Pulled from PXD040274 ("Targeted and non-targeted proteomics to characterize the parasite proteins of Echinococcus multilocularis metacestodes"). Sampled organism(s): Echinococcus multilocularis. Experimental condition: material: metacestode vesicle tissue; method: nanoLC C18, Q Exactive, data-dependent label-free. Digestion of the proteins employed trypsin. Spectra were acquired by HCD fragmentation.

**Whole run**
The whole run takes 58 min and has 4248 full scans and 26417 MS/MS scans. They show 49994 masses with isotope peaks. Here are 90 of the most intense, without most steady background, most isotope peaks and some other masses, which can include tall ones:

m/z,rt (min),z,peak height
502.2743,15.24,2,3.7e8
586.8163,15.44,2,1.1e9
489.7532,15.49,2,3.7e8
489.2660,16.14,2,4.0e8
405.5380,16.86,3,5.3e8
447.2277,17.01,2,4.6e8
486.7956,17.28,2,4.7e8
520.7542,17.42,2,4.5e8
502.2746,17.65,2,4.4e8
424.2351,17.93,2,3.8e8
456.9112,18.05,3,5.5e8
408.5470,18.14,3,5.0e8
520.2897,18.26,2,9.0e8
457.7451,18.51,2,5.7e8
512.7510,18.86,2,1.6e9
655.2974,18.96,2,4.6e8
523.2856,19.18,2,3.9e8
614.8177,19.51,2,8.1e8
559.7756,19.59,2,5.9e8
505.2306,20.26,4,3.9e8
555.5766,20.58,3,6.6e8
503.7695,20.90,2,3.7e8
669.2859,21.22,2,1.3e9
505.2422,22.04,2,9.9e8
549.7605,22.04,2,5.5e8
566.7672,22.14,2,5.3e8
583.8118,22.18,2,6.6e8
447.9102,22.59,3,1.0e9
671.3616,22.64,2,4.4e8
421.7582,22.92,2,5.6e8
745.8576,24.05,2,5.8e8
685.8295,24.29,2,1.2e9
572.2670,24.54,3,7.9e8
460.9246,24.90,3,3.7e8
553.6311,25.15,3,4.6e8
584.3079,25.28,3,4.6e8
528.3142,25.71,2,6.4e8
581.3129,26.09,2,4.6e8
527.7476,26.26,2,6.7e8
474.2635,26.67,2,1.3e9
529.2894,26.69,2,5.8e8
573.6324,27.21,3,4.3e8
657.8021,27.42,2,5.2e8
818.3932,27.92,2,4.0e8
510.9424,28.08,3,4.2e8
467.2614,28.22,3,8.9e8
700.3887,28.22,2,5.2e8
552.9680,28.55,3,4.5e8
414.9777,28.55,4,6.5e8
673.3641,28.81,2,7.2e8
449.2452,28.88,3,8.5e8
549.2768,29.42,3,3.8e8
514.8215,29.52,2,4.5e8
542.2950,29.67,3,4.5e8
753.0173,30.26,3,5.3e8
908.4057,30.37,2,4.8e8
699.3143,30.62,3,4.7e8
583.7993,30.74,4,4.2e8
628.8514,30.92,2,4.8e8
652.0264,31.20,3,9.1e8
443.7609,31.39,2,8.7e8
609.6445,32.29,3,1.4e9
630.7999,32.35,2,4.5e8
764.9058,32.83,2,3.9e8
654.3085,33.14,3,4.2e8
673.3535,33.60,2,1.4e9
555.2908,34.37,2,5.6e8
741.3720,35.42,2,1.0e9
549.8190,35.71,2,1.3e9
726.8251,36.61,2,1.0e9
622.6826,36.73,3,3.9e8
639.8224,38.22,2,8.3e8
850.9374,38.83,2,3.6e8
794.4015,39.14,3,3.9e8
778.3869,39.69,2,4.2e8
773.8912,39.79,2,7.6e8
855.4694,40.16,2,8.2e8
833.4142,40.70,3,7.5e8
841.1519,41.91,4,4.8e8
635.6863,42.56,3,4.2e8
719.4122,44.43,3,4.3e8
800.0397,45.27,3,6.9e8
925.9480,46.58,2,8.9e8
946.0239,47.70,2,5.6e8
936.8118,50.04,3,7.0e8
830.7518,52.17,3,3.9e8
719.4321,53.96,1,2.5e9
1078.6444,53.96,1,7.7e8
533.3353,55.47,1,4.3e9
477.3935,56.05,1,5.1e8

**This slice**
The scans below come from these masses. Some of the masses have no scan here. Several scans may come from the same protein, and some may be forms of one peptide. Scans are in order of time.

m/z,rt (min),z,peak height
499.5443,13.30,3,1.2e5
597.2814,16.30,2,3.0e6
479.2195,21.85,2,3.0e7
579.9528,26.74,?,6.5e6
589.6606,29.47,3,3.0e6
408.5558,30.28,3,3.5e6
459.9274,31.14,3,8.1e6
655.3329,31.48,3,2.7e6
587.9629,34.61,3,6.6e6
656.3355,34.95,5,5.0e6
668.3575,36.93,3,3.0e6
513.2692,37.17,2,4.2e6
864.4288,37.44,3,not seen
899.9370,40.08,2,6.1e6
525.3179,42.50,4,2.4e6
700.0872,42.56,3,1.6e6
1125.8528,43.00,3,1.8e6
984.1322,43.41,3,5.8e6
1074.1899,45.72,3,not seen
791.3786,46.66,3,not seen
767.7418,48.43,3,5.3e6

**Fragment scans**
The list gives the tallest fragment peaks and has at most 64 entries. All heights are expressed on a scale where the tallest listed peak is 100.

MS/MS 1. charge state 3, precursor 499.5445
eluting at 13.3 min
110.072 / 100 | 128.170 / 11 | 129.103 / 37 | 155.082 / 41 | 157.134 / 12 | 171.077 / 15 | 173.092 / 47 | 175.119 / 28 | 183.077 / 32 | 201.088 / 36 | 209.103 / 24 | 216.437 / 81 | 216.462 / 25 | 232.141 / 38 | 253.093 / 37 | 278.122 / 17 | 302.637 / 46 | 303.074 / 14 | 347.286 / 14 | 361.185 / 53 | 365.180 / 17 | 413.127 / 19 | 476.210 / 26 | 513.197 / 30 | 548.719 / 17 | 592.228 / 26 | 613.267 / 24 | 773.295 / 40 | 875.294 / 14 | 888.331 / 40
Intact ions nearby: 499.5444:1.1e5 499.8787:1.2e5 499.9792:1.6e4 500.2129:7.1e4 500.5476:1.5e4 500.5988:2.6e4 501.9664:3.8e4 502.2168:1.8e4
Assigned peaks: 175.119 = y1 +R, 232.141 = y2 +G, 361.185 = y3 +E, 476.210 = y4 +D, 613.267 = y5 +H, 773.295 = y6 +C[Carbamidomethyl], 888.331 = y7 +D, 513.197 = y8^2 +H, 548.719 = y9^2 +A, 592.228 = y10^2 +S, 201.088 = b2 +EA, 183.077 = b2-H2O, 173.092 = a2, 209.103 = int(AH), 253.093 = int(HD), 413.127 = int(HDC[Carbamidomethyl]), 110.072 = imm H
First choice: EALSAHDC[Carbamidomethyl]HDEGR
Probability: 99%

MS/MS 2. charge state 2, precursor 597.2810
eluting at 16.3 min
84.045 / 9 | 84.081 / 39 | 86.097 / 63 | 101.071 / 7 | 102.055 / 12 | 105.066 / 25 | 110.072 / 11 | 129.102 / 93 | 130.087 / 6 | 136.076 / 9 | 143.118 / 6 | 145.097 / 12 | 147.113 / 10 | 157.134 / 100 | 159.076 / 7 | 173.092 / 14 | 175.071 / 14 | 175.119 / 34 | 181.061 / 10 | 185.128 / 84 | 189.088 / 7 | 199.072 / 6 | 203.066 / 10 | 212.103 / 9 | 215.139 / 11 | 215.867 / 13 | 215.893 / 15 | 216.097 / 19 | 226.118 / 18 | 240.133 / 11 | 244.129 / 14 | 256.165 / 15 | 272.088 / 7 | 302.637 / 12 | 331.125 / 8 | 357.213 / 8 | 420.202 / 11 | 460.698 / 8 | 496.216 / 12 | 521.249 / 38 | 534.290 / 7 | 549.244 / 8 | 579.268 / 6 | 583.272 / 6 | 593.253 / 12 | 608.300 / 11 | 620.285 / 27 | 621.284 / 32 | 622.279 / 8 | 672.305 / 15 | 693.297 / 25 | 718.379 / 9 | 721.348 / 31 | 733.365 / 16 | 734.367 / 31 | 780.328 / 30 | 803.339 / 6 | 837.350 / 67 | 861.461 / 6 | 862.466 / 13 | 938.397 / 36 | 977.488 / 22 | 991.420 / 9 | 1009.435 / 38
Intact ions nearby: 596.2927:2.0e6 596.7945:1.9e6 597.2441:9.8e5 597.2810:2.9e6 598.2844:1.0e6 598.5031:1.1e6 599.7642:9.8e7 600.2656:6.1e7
Assigned peaks: 175.119 = y1 +R, 521.249 = y4 +C[Carbamidomethyl]SV, 693.297 = y6 +GD, 780.328 = y7 +S, 837.350 = y8 +G, 938.397 = y9 +T, 1009.435 = y10 +A, 185.128 = b2 +AL, 256.165 = b3 +A, 357.213 = b4 +T, 460.698 = y9-H2O^2, 991.420 = y10-H2O, 496.216 = y10-H2O^2, 157.134 = a2, 145.097 = int(AT-CO), 159.076 = int(TG), 173.092 = int(AT), 86.097 = imm L/I
First choice: ALATGSGDC[Carbamidomethyl]SVR
Probability: 99%

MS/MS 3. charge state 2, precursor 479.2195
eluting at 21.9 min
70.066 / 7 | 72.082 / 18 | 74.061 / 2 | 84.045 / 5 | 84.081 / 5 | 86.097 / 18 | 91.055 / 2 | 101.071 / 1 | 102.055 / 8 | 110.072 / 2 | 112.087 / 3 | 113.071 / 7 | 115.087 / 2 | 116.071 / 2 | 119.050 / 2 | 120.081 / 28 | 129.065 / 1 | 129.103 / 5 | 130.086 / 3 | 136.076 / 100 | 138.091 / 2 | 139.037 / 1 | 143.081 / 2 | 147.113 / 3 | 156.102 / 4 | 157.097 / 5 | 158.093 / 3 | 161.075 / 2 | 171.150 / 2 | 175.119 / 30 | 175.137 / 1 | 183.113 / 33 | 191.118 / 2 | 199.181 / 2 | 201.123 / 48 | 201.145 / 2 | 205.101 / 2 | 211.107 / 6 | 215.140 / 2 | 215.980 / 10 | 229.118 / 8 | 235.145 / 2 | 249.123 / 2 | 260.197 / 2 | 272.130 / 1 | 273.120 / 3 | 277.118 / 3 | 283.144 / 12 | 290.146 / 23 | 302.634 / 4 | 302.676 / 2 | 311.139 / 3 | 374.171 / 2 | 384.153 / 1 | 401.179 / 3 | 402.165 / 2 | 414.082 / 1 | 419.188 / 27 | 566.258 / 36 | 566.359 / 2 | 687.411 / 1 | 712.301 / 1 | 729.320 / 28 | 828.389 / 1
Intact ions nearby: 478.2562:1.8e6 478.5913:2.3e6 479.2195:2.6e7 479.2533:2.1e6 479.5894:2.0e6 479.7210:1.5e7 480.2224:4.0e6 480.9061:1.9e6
Assigned peaks: 175.119 = y1 +R, 566.258 = y4 +EDF, 729.320 = y5 +Y, 828.389 = y6 +V, 229.118 = b2 +EV, 158.093 = y1-NH3, 211.107 = b2-H2O, 374.171 = b3-H2O, 102.055 = a1, 201.123 = a2, 72.082 = imm V, 84.045 = imm E-H2O, 112.087 = imm R-NH3, 120.081 = imm F, 136.076 = imm Y
First choice: EVYEDFR
Probability: 55%
Also possible: EVYEFDR, 35%

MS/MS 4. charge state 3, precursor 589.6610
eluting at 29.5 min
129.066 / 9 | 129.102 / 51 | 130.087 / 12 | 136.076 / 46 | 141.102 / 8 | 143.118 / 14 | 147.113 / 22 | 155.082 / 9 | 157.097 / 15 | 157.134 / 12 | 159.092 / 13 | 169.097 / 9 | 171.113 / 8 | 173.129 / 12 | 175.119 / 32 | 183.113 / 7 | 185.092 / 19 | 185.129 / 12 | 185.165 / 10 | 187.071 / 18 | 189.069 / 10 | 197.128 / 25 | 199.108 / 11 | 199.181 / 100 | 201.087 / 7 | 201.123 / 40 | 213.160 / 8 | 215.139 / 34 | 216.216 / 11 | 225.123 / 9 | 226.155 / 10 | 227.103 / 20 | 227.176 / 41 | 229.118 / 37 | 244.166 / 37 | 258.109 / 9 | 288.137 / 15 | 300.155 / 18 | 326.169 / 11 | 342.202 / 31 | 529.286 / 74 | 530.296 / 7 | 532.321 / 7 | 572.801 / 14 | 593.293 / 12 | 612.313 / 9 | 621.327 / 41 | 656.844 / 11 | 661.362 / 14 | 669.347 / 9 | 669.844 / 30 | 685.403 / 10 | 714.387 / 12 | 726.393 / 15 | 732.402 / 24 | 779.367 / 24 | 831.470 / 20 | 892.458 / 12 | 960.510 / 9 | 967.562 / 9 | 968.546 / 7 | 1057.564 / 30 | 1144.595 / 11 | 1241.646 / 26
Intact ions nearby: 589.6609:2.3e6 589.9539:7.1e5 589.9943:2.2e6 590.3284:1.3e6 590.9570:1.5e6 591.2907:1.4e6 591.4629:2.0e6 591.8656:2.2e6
Assigned peaks: 147.113 = y1 +K, 532.321 = y4 +QTR, 661.362 = y5 +E, 732.402 = y6 +A, 831.470 = y7 +V, 960.510 = y8 +E, 1057.564 = y9 +P, 529.286 = y9^2, 1144.595 = y10 +S, 572.801 = y10^2, 1241.646 = y11 +P, 621.327 = y11^2, 656.844 = y12^2 +A, 227.176 = b2 +LL, 342.202 = b3 +D, 129.102 = y1-H2O, 130.087 = y1-NH3, 714.387 = y6-H2O, 199.181 = a2, 141.102 = int(AP-CO), 143.118 = int(VA-CO), 157.097 = int(PS-CO), 157.134 = int(LA-CO), 169.097 = int(AP), 171.113 = int(VA), 185.092 = int(PS), 185.129 = int(LA), 199.108 = int(PE-CO), 201.087 = int(AE), 201.123 = int(LD-CO), 227.103 = int(PE), 229.118 = int(LD), 258.109 = int(EQ), 300.155 = int(DLA), 326.169 = int(PEV)
First choice: LLDLAPSPEVAEQTRK
Probability: 99%

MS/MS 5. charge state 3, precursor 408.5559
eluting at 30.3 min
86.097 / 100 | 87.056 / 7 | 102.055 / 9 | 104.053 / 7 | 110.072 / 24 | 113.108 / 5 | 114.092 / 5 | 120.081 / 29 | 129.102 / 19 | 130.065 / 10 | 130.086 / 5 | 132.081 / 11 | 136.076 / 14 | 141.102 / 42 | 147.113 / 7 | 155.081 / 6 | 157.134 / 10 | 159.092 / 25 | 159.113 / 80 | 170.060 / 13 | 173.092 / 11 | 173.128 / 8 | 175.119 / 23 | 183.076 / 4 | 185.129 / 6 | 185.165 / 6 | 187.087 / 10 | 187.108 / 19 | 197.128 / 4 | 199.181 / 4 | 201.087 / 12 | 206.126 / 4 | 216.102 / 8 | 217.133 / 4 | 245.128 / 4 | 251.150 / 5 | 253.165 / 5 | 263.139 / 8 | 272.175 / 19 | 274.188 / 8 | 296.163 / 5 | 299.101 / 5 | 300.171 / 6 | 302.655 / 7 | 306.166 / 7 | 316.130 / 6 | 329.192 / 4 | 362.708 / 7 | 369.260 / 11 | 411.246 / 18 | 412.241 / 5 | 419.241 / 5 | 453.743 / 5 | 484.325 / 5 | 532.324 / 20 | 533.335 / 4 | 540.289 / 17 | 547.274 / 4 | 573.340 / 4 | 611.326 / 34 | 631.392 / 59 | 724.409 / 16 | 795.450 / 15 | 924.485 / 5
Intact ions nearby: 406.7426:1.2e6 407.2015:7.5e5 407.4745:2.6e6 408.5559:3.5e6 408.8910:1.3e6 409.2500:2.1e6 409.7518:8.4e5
Assigned peaks: 175.119 = y1 +R, 274.188 = y2 +V, 411.246 = y3 +H, 206.126 = y3^2, 540.289 = y4 +E, 611.326 = y5 +A, 306.166 = y5^2, 724.409 = y6 +L, 362.708 = y6^2, 795.450 = y7 +A, 924.485 = y8 +E, 300.171 = b2 +LW, 453.743 = y8-H2O^2, 547.274 = y9-NH3^2, 272.175 = a2, 86.097 = imm L/I, 102.055 = imm E, 110.072 = imm H, 159.092 = imm W
First choice: LWEALAEHVR
Probability: 99%

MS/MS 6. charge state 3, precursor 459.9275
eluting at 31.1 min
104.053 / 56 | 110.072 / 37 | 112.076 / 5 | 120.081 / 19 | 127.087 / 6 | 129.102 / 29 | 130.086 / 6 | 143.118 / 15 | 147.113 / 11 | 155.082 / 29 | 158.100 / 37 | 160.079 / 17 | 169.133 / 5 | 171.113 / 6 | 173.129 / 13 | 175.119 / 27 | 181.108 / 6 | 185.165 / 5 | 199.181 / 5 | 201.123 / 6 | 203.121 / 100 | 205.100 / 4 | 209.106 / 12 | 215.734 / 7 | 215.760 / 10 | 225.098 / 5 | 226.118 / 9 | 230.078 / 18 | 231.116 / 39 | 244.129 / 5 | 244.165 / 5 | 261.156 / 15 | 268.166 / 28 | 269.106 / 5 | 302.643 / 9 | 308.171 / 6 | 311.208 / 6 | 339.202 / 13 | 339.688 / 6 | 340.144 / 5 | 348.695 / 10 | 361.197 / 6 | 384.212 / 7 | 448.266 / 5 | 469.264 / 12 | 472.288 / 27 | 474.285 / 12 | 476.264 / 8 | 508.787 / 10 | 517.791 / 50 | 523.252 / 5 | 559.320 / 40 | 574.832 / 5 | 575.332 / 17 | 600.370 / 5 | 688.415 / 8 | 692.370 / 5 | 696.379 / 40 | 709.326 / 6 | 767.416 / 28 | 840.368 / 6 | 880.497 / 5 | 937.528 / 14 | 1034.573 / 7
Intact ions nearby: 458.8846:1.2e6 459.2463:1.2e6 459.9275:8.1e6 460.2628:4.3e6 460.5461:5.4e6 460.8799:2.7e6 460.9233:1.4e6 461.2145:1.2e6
Assigned peaks: 175.119 = y1 +R, 472.288 = y4 +PSL, 559.320 = y5 +S, 696.379 = y6 +H, 348.695 = y6^2, 767.416 = y7 +A, 384.212 = y7^2, 880.497 = y8 +L, 937.528 = y9 +G, 469.264 = y9^2, 1034.573 = y10 +P, 517.791 = y10^2, 231.116 = b2 +MV, 339.688 = y6-H2O^2, 508.787 = y10-H2O^2, 203.121 = a2, 127.087 = int(PG-CO), 143.118 = int(GL-CO), 155.082 = int(PG), 171.113 = int(GL), 173.129 = int(SL-CO), 201.123 = int(SL), 225.098 = int(HS), 268.166 = int(LPG), 339.202 = int(PGLA), 476.264 = int(PGLAH), 104.053 = imm M, 110.072 = imm H
First choice: MVLPGLAHSPSLR
Probability: 99%

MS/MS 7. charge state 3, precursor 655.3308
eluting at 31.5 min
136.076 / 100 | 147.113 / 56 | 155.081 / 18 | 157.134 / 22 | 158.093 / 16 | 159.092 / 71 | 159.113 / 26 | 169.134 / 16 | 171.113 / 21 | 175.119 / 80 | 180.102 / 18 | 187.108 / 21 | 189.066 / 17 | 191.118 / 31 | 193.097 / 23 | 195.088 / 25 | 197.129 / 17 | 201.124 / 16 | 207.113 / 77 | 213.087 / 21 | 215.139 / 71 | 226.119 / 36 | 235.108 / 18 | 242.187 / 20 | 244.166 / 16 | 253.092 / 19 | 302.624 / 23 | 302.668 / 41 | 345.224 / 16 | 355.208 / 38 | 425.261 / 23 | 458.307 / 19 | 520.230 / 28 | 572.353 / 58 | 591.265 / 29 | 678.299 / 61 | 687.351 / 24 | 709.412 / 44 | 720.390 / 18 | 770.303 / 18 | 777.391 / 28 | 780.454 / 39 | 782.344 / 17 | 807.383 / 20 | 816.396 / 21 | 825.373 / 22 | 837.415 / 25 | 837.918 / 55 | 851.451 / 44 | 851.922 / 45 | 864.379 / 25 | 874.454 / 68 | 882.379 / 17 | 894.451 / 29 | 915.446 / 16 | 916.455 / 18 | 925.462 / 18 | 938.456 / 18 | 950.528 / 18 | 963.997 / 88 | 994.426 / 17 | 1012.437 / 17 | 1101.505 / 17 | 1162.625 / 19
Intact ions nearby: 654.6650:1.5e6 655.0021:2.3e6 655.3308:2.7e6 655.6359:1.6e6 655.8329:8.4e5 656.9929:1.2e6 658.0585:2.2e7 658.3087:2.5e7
Assigned peaks: 175.119 = y1 +R, 345.224 = y3 +GL, 458.307 = y4 +L, 572.353 = y5 +N, 709.412 = y6 +H, 355.208 = y6^2, 780.454 = y7 +A, 1162.625 = y11, 1012.437 = b9, 894.451 = b17^2, 158.093 = y1-NH3, 851.922 = y16-NH3^2, 782.344 = b7-H2O, 994.426 = b9-H2O, 215.139 = a2
First choice: EIFGHDTPDVAAHNLGLR selected as M+2
Probability: 90%

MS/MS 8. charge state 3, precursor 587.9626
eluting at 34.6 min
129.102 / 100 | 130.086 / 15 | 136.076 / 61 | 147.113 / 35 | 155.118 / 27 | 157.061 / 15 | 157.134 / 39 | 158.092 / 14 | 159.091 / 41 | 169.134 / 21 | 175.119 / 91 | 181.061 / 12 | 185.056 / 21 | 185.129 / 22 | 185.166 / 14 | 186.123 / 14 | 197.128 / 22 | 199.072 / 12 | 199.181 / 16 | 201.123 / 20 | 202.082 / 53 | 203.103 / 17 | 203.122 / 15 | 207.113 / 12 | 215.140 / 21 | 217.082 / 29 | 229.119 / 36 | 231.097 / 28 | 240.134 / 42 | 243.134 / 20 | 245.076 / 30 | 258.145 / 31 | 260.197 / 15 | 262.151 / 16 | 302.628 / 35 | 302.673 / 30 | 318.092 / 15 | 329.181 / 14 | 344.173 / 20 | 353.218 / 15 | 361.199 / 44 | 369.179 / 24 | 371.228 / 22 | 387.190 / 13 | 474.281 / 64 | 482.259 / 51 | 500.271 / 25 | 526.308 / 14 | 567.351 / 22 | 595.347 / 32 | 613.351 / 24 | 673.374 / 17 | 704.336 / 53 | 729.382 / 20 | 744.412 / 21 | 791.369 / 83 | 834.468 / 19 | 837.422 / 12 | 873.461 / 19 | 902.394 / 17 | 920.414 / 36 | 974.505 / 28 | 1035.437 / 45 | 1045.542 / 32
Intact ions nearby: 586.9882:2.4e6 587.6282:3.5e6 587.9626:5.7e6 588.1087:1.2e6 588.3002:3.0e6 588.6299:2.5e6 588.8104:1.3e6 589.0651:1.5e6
Assigned peaks: 175.119 = y1 +R, 526.308 = y4 +THI, 673.374 = y5 +F, 744.412 = y6 +A, 873.461 = y7 +E, 974.505 = y8 +T, 1045.542 = y9 +A, 202.082 = b2 +SN, 158.092 = y1-NH3, 185.056 = b2-NH3
First choice: SNATTEIATEAFTHIR
Probability: 99%
Probable co-eluting peptide: EKEIILDESDDLWR, 3+, precursor 587.63. Ions: 258.145 = b2, 361.199 = y2, 387.190 = b3, 474.281 = y3, 500.271 = b4, 613.351 = b5, 704.336 = y5, 791.369 = y6, 920.414 = y7, 1035.437 = y8

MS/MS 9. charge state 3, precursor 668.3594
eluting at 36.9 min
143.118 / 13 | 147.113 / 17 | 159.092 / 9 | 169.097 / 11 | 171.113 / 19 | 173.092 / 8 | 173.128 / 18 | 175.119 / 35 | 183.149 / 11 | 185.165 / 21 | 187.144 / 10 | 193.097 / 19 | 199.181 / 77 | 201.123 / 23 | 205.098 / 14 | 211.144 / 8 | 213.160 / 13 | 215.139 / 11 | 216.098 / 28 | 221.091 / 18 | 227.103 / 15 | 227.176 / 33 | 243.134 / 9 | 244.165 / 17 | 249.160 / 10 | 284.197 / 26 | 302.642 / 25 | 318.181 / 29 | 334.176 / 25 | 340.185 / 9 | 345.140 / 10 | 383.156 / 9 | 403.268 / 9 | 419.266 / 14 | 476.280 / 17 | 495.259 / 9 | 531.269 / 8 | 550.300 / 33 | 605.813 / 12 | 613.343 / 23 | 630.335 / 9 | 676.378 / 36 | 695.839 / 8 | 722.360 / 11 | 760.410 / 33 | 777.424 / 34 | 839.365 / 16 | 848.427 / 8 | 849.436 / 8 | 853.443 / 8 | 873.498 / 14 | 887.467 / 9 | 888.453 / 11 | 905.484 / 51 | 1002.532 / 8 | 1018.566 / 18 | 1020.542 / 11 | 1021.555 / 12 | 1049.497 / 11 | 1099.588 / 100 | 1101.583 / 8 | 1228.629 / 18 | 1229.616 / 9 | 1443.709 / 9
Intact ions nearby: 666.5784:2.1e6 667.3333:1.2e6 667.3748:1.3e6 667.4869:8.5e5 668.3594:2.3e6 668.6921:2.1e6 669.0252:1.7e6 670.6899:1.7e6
Assigned peaks: 175.119 = y1 +R, 476.280 = y4 +TTV, 613.343 = y5 +H, 760.410 = y6 +F, 873.498 = y7 +I, 1002.532 = y8 +E, 1099.588 = y9 +P, 550.300 = y9^2, 1228.629 = y10 +E, 1443.709 = y12 +SQ, 722.360 = y12^2, 227.176 = b2 +LL, 284.197 = b3 +G, 605.813 = y10-H2O^2, 887.467 = b8-NH3, 199.181 = a2, 334.176 = int(LGY), 340.185 = int(PEI), 345.140 = int(SQE)
First choice: LLGYISQEPEIFHTTVR
Probability: 99%

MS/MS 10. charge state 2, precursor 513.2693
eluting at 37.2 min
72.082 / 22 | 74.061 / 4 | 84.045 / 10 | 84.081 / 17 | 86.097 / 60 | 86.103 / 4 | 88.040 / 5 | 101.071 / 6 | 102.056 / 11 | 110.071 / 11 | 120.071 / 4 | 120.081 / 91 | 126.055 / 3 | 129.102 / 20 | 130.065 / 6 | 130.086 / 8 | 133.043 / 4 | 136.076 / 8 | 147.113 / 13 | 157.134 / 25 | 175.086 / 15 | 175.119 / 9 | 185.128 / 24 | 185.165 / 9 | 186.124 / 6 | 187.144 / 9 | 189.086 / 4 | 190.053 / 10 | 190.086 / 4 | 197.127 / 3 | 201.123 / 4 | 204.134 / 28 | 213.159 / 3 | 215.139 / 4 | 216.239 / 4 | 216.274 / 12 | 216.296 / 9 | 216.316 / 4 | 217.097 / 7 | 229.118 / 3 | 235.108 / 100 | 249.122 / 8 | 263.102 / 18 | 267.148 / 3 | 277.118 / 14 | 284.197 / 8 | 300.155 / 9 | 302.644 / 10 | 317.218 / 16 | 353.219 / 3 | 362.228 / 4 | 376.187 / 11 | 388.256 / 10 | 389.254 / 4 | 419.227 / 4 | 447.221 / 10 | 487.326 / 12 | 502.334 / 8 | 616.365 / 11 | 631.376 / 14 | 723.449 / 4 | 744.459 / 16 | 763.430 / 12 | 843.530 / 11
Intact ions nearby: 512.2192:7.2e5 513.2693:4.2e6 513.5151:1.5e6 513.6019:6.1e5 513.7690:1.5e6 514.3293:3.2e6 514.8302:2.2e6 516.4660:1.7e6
Assigned peaks: 147.113 = y1 +K, 204.134 = y2 +G, 317.218 = y3 +I, 388.256 = y4 +A, 487.326 = y5 +V, 616.365 = y6 +E, 763.430 = y7 +F, 263.102 = b2 +DF, 129.102 = y1-H2O, 130.086 = y1-NH3, 186.124 = y2-H2O, 88.040 = a1, 235.108 = a2, 157.134 = int(AI-CO), 185.128 = int(AI), 201.123 = int(EV-CO), 229.118 = int(EV), 249.122 = int(FE-CO), 277.118 = int(FE), 284.197 = int(VAI), 300.155 = int(EVA), 376.187 = int(FEV), 447.221 = int(FEVA), 72.082 = imm V, 84.045 = imm E-H2O, 84.081 = imm K-NH3, 86.097 = imm L/I, 102.056 = imm E, 120.081 = imm F
First choice: DFFEVAIGK
Probability: 99%

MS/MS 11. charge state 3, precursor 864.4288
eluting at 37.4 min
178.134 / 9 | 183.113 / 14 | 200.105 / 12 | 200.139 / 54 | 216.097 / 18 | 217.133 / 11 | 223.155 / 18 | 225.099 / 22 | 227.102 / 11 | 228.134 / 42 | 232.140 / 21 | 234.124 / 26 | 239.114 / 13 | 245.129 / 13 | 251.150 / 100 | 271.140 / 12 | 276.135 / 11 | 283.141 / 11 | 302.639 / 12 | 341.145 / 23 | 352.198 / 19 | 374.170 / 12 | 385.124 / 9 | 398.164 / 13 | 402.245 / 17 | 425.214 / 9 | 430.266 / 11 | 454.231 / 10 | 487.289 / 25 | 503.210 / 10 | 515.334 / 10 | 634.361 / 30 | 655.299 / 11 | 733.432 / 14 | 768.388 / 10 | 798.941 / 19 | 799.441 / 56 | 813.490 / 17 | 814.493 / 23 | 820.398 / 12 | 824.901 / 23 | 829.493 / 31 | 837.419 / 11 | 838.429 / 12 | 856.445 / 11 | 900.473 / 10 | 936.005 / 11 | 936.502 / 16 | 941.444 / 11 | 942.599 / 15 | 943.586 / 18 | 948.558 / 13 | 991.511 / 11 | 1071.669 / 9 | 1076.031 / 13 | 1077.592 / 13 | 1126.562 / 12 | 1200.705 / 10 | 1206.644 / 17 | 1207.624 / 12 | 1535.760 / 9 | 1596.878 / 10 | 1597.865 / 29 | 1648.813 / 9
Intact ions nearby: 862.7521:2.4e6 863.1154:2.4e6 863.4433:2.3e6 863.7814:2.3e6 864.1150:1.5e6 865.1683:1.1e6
Assigned peaks: 430.266 = y4, 487.289 = y5 +G, 634.361 = y6 +F, 733.432 = y7 +V, 948.558 = y9 +SK, 1077.592 = y10 +E, 1206.644 = y11 +E, 1535.760 = y14 +DDV, 768.388 = y14^2, 1648.813 = y15 +L, 1076.031 = y19^2, 251.150 = b2 +LH, 352.198 = b3 +T, 941.444 = b8, 223.155 = a2, 374.170 = int(PFE)
First choice: LHTSPFEELDDVEESKVFGPSVK selected as M+2
Probability: 99%

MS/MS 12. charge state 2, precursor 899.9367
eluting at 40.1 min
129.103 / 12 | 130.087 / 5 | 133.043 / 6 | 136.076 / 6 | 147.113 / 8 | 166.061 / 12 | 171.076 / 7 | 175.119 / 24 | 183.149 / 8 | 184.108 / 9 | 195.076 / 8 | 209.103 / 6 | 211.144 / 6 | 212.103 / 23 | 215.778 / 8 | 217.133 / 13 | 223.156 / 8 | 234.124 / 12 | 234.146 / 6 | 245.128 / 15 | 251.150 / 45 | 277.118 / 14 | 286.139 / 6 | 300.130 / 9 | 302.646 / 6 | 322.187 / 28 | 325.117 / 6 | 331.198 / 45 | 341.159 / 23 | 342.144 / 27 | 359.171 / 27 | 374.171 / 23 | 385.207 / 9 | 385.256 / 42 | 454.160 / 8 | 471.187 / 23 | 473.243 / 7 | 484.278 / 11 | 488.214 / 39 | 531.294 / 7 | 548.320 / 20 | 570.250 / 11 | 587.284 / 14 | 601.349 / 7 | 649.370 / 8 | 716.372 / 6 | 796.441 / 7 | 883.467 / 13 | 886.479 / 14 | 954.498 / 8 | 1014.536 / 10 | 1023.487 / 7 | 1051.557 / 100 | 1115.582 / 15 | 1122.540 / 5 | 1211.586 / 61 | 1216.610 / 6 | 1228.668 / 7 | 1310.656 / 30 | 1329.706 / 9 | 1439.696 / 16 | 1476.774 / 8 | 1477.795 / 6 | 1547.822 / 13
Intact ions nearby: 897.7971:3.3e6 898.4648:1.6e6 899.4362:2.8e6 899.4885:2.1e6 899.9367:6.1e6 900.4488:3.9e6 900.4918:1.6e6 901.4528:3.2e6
Assigned peaks: 175.119 = y1 +R, 548.320 = y4 +PIY, 649.370 = y5 +T, 796.441 = y6 +F, 883.467 = y7 +S, 954.498 = y8 +A, 1051.557 = y9 +P, 1211.586 = y10 +C[Carbamidomethyl], 1310.656 = y11 +V, 1439.696 = y12 +E, 212.103 = b2 +NP, 359.171 = b3 +F, 488.214 = b4 +E, 587.284 = b5 +V, 531.294 = y4-NH3, 195.076 = b2-NH3, 341.159 = b3-H2O, 342.144 = b3-NH3, 471.187 = b4-NH3, 570.250 = b5-NH3, 184.108 = a2, 183.149 = int(PI-CO), 211.144 = int(PI), 217.133 = int(PF-CO), 245.128 = int(PF), 277.118 = int(FE), 374.171 = int(PFE), 473.243 = int(PFEV), 133.043 = imm C(cam), 136.076 = imm Y
First choice: NPFEVC[Carbamidomethyl]PASFTPIYR selected as M+1
Probability: 99%

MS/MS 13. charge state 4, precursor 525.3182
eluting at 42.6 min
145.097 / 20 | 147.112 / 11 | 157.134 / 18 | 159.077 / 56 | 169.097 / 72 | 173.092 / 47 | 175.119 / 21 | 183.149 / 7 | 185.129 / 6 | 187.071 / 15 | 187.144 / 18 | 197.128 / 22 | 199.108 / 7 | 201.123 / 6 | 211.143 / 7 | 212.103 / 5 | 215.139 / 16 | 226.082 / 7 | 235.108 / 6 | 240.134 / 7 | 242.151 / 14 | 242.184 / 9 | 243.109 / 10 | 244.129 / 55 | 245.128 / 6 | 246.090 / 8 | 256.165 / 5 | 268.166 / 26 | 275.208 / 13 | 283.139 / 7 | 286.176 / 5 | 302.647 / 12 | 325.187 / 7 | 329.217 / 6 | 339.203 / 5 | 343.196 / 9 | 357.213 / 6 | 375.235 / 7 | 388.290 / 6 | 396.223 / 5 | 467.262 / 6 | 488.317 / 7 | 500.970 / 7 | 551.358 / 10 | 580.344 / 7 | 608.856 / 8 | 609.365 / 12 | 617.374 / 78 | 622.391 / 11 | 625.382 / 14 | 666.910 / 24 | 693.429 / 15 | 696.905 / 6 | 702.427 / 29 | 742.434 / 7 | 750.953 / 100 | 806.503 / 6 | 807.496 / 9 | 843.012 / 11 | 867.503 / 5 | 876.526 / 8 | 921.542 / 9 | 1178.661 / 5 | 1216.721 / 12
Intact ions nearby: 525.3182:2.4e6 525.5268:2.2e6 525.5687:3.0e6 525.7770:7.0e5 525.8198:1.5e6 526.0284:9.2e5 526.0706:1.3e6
Assigned peaks: 175.119 = y1 +R, 375.235 = y3 +IS, 488.317 = y4 +L, 625.382 = y5 +H, 867.503 = y7 +LE, 617.374 = y10^2 +PLR, 666.910 = y11^2 +V, 702.427 = y12^2 +A, 750.953 = y13^2 +P, 500.970 = y13^3, 807.496 = y14^2 +L, 843.012 = y15^2 +A, 242.151 = b3 +GAL, 343.196 = b4 +T, 1216.721 = y10-NH3, 608.856 = y10-NH3^2, 693.429 = y12-H2O^2, 742.434 = y13-NH3^2, 325.187 = b4-H2O, 396.223 = b5-H2O, 467.262 = b6-H2O, 580.344 = b7-H2O, 145.097 = int(TA-CO), 157.134 = int(AL-CO), 169.097 = int(PA), 173.092 = int(TA), 183.149 = int(LP-CO), 185.129 = int(AL), 187.144 = int(LT-CO), 197.128 = int(VP), 201.123 = int(IS), 211.143 = int(LP), 215.139 = int(LT), 244.129 = int(TAA), 256.165 = int(AAL), 268.166 = int(PAV), 286.176 = int(ALT), 357.213 = int(ALTA)
First choice: GALTAALPAVPLRLEHLISR
Probability: 99%

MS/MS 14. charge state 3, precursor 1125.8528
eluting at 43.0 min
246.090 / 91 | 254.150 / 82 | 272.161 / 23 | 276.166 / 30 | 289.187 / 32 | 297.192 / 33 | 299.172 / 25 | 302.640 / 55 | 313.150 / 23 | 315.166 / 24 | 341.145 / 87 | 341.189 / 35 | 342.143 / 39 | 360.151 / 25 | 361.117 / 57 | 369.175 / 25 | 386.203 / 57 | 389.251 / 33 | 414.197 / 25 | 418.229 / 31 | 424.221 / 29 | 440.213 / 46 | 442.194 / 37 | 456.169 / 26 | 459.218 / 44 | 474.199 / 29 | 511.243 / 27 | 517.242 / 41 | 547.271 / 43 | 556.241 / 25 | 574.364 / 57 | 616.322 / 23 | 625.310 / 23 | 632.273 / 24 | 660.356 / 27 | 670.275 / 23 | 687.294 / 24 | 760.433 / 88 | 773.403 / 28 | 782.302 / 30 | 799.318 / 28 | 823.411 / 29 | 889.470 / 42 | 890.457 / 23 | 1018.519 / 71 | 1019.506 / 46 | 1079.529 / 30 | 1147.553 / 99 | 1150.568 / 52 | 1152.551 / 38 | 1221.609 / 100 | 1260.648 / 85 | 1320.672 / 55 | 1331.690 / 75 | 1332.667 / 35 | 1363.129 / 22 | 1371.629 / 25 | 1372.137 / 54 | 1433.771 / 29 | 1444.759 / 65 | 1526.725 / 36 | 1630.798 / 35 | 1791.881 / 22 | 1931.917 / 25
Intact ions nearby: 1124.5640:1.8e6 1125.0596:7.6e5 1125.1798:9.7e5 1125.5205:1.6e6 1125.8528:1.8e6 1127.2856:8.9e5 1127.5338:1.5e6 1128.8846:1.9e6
Assigned peaks: 276.166 = y2 +TR, 389.251 = y3 +L, 574.364 = y5 +GK, 760.433 = y7 +GE, 889.470 = y8 +E, 1018.519 = y9 +E, 1147.553 = y10 +E, 1260.648 = y11 +L, 1331.690 = y12 +A, 1444.759 = y13 +L, 1630.798 = y15 +AD, 1931.917 = y18 +GED, 1152.551 = y21^2 +AN[Deamidated]W, 1372.137 = y25^2, 272.161 = b3 +ASI, 386.203 = b4 +N, 517.242 = b5 +M, 632.273 = b6 +D, 1363.129 = y25-H2O^2, 254.150 = b3-H2O, 369.175 = b4-NH3, 246.090 = int(NM), 315.166 = int(SIN), 341.145 = int(PNE), 361.117 = int(NMD), 414.197 = int(NEVA), 440.213 = int(PNEV), 456.169 = int(DPNE), 474.199 = int(INMD)
First choice: ASINMDPNEVAN[Deamidated]WGEDADLALEEEGEGKLTR selected as M+1
Probability: 65%
Also possible: ASINMDPN[Deamidated]EVANWGEDADLALEEEGEGKLTR selected as M+1, 20%

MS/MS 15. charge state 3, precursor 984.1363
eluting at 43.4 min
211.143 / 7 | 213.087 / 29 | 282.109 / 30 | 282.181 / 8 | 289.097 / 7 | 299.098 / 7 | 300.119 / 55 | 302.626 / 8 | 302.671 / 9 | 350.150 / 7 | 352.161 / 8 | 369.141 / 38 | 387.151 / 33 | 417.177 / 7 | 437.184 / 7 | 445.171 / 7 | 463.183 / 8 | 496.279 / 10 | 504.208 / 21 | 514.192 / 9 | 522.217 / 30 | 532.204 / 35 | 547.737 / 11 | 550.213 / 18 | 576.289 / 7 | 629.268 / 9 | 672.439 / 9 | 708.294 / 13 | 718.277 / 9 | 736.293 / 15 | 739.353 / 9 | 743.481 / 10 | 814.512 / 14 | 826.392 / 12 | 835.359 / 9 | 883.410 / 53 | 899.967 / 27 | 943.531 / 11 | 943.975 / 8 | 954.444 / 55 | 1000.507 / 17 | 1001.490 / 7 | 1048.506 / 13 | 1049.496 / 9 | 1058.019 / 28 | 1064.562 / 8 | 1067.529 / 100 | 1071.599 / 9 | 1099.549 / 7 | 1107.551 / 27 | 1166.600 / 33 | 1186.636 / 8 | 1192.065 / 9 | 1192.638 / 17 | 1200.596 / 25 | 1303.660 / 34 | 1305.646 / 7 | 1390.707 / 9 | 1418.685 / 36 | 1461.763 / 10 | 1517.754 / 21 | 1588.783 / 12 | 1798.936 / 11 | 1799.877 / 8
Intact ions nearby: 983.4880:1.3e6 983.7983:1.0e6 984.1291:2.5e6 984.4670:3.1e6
Assigned peaks: 576.289 = y5, 739.353 = y6 +Y, 826.392 = y7 +S, 883.410 = y8 +G, 954.444 = y9 +A, 1067.529 = y10 +L, 1166.600 = y11 +V, 1303.660 = y12 +H, 1418.685 = y13 +D, 1517.754 = y14 +V, 1588.783 = y15 +A, 1798.936 = y17 +PL, 899.967 = y17^2, 1000.507 = y19^2 +NS, 1058.019 = y20^2 +D, 1107.551 = y21^2 +V, 1200.596 = y22^2 +W, 300.119 = b3 +SPD, 387.151 = b4 +S, 550.213 = b5 +Y, 736.293 = b6 +W, 835.359 = b7 +V, 1049.496 = y20-NH3^2, 282.109 = b3-H2O, 369.141 = b4-H2O, 532.204 = b5-H2O, 718.277 = b6-H2O, 522.217 = a5, 708.294 = a6, 211.143 = int(PL), 213.087 = int(PD), 282.181 = int(PLA), 350.150 = int(YW), 352.161 = int(VDH), 437.184 = int(SYW), 463.183 = int(PDSY), 496.279 = int(PLAVD)
First choice: SPDSYWVDNSPLAVDHVLAGSYAQAMR selected as M+1
Probability: 99%

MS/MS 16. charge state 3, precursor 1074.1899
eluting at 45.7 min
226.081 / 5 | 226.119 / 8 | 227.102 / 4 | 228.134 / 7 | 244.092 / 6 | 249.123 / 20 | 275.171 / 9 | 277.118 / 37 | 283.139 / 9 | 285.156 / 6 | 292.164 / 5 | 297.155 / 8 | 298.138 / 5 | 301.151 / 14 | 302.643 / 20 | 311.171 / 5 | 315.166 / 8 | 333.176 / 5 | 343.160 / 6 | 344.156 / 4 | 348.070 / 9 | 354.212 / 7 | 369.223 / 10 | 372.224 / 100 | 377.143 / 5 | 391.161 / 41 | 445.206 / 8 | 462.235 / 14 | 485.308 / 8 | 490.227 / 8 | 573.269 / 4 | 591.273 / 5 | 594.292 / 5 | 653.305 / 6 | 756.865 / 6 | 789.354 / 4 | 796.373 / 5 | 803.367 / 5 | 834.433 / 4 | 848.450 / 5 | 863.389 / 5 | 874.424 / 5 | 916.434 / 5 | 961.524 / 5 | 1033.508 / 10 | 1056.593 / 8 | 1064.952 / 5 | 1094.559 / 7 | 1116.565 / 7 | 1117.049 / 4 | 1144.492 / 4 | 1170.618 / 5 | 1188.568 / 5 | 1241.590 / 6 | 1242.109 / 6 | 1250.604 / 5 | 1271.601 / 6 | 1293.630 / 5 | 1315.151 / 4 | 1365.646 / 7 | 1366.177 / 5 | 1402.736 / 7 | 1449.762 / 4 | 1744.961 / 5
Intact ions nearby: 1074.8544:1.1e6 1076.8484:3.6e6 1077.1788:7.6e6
Assigned peaks: 275.171 = y3 +AGK, 372.224 = y4 +P, 485.308 = y5 +I, 848.450 = y8 +SFE, 961.524 = y9 +L, 1116.565 = y20^2, 1241.590 = y22^2 +SY, 1315.151 = y23^2 +F, 1365.646 = y24^2 +T, 277.118 = b2 +FE, 391.161 = b3 +N, 490.227 = b4 +V, 591.273 = b5 +T, 354.212 = y4-H2O, 573.269 = b5-H2O, 249.123 = a2, 462.235 = a4, 226.081 = int(EN-H2O), 226.119 = int(PAG), 227.102 = int(PE), 244.092 = int(EN), 297.155 = int(NVT-H2O), 298.138 = int(PEA), 315.166 = int(NVT), 343.160 = int(ENV), 377.143 = int(FND)
First choice: FENVTFSYPNRPEAMVFNDLSFEIPAGK selected as M+1
Probability: 90%

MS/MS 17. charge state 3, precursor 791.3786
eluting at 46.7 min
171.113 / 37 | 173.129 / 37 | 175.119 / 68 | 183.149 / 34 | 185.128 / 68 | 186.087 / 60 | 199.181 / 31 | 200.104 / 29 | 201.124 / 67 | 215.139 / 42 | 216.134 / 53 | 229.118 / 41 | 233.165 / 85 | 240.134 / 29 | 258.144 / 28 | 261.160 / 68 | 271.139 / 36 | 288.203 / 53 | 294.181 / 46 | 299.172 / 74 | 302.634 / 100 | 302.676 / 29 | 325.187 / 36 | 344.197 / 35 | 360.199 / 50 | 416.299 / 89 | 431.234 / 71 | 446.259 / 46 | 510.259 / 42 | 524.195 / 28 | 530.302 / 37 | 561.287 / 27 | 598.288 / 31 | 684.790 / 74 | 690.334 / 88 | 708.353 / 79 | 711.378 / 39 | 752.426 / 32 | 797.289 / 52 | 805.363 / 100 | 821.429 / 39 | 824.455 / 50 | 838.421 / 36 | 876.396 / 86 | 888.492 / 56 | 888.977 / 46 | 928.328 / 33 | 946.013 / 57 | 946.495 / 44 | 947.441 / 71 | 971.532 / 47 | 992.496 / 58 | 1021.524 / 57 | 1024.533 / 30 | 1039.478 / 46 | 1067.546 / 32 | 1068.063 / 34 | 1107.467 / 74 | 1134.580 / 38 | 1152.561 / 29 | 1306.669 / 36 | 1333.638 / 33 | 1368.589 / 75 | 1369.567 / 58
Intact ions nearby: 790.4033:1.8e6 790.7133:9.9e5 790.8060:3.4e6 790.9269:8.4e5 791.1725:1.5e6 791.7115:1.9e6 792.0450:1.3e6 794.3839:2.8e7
Assigned peaks: 175.119 = y1 +R, 360.199 = y4 +GGA, 431.234 = y5 +A, 530.302 = y6 +V, 690.334 = y7 +C[Carbamidomethyl], 805.363 = y8 +D, 876.396 = y9 +A, 947.441 = y10 +A, 1107.467 = y11 +C[Carbamidomethyl], 1333.638 = y13 +LL, 185.128 = b2 +LA, 1039.478 = b9, 1152.561 = b10 +L, 1134.580 = b10-H2O
First choice: LAEETMIHNLLC[Carbamidomethyl]AADC[Carbamidomethyl]VAGGAR
Probability: 99%
Probable co-eluting peptide: QGLLDFLSKPPFVMGSEC[Carbamidomethyl]C[Carbamidomethyl]GK, 3+, precursor 790.71. Ions: 186.087 = b2, 299.172 = b3, 524.195 = y4, 797.289 = y7, 928.328 = y8

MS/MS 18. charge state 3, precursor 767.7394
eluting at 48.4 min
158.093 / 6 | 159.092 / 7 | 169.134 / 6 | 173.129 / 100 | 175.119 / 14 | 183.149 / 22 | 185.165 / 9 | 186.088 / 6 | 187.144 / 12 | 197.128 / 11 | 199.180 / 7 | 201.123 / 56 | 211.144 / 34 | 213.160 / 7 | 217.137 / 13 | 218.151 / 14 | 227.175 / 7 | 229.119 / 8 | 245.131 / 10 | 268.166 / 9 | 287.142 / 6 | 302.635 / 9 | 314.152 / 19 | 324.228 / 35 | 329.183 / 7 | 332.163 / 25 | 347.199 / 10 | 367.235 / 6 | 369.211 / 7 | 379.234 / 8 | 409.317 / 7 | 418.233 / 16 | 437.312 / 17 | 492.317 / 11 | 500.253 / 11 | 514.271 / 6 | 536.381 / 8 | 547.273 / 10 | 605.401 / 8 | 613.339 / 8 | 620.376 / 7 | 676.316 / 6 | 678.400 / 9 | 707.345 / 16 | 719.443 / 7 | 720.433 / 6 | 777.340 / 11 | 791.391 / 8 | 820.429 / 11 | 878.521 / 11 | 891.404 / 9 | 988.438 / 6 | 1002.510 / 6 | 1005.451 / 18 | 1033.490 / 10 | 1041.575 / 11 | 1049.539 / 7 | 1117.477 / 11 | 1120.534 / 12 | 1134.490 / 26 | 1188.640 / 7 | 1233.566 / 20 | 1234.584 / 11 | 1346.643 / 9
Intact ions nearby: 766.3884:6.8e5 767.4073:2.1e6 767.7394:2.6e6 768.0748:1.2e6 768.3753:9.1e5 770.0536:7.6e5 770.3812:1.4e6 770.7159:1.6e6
Assigned peaks: 218.151 = y2 +AK, 347.199 = y3 +E, 418.233 = y4 +A, 547.273 = y5 +E, 676.316 = y6 +E, 891.404 = y8 +NT, 1005.451 = y9 +N, 1134.490 = y10 +E, 1233.566 = y11 +V, 1346.643 = y12 +L, 201.123 = b2 +SI, 332.163 = b3 +M, 329.183 = y3-H2O, 988.438 = y9-NH3, 1117.477 = y10-NH3, 314.152 = b3-H2O, 514.271 = b5-H2O, 613.339 = b6-H2O, 173.129 = a2, 169.134 = int(VP-CO), 183.149 = int(PL-CO), 185.165 = int(LV-CO), 197.128 = int(VP), 199.180 = int(LL-CO), 211.144 = int(PL), 213.160 = int(LV), 217.137 = int(IM-CO), 227.175 = int(LL), 229.119 = int(VE), 245.131 = int(IM), 324.228 = int(PLL), 437.312 = int(PLLL), 536.381 = int(PLLLV)
First choice: SIMLSVPLLLVENNTEEAEAK selected as M+1
Probability: 99%

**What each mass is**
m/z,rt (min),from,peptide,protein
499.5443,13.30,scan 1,EALSAHDC[Carbamidomethyl]HDEGR,Glycogen debranching enzyme (A0A068Y9Z0)
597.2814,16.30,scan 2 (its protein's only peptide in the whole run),ALATGSGDC[Carbamidomethyl]SVR,Notchless 1 (A0A068YJT4) (rests on one peptide)
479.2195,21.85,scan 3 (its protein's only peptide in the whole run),EVYEDFR (uncertain),"Growth hormone regulated TBC protein 1 A (A0A068XUJ8), if the peptide is right (rests on one peptide)"
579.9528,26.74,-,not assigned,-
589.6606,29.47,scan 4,LLDLAPSPEVAEQTRK,Coatomer subunit alpha (A0A068XXS2)
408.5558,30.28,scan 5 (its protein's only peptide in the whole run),LWEALAEHVR,Sodium/hydrogen exchanger (A0A087VX59) (rests on one peptide)
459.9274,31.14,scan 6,MVLPGLAHSPSLR,Coatomer subunit alpha (A0A068XXS2)
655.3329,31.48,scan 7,EIFGHDTPDVAAHNLGLR selected as M+2,Glycogen debranching enzyme (A0A068Y9Z0)
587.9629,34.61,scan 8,SNATTEIATEAFTHIR,Mitochondrial potassium channel ATP-binding subunit (A0A068XTI8)
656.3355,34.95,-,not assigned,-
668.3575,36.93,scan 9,LLGYISQEPEIFHTTVR,Mitochondrial potassium channel ATP-binding subunit (A0A068XTI8)
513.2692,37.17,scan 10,DFFEVAIGK,Coatomer subunit alpha (A0A068XXS2)
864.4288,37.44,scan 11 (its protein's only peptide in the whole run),LHTSPFEELDDVEESKVFGPSVK selected as M+2,Sodium/hydrogen exchanger (A0A087VX59) (rests on one peptide)
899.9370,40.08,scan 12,NPFEVC[Carbamidomethyl]PASFTPIYR selected as M+1,Coatomer subunit alpha (A0A068XXS2)
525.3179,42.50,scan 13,GALTAALPAVPLRLEHLISR,Coatomer subunit alpha (A0A068XXS2)
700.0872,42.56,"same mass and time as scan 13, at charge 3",GALTAALPAVPLRLEHLISR,Coatomer subunit alpha (A0A068XXS2)
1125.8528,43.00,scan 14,ASINMDPNEVAN[Deamidated]WGEDADLALEEEGEGKLTR selected as M+1 (uncertain),Coatomer subunit alpha (A0A068XXS2)
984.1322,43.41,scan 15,SPDSYWVDNSPLAVDHVLAGSYAQAMR selected as M+1,Coatomer subunit alpha (A0A068XXS2)
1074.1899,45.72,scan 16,FENVTFSYPNRPEAMVFNDLSFEIPAGK selected as M+1,Mitochondrial potassium channel ATP-binding subunit (A0A068XTI8)
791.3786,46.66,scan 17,LAEETMIHNLLC[Carbamidomethyl]AADC[Carbamidomethyl]VAGGAR,Glycogen debranching enzyme (A0A068Y9Z0)
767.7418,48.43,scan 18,SIMLSVPLLLVENNTEEAEAK selected as M+1,Coatomer subunit alpha (A0A068XXS2)

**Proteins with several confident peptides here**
- Scans 1, 7 and 17: 3 peptides of Glycogen debranching enzyme (A0A068Y9Z0). These scans cover residues 330-347, 354-375 and 549-561 of its 1565 residues.
- Scans 4, 6, 10, 12, 13, 14, 15 and 18: 8 peptides of Coatomer subunit alpha (EmuJ_000424800, A0A068XXS2). These scans cover residues 841-849, 871-901, 956-982, 1009-1021, 1029-1048, 1070-1090, 1167-1182 and 1203-1217 of its 1293 residues.
- Scans 5 and 11: 2 peptides of Sodium/hydrogen exchanger (EmuJ_000062500, A0A087VX59). These scans cover residues 561-583 and 633-642 of its 728 residues.
- Scans 8, 9 and 16: 3 peptides of Mitochondrial potassium channel ATP-binding subunit (EmuJ_000314200, A0A068XTI8). These scans cover residues 292-307, 446-473 and 522-538 of its 691 residues.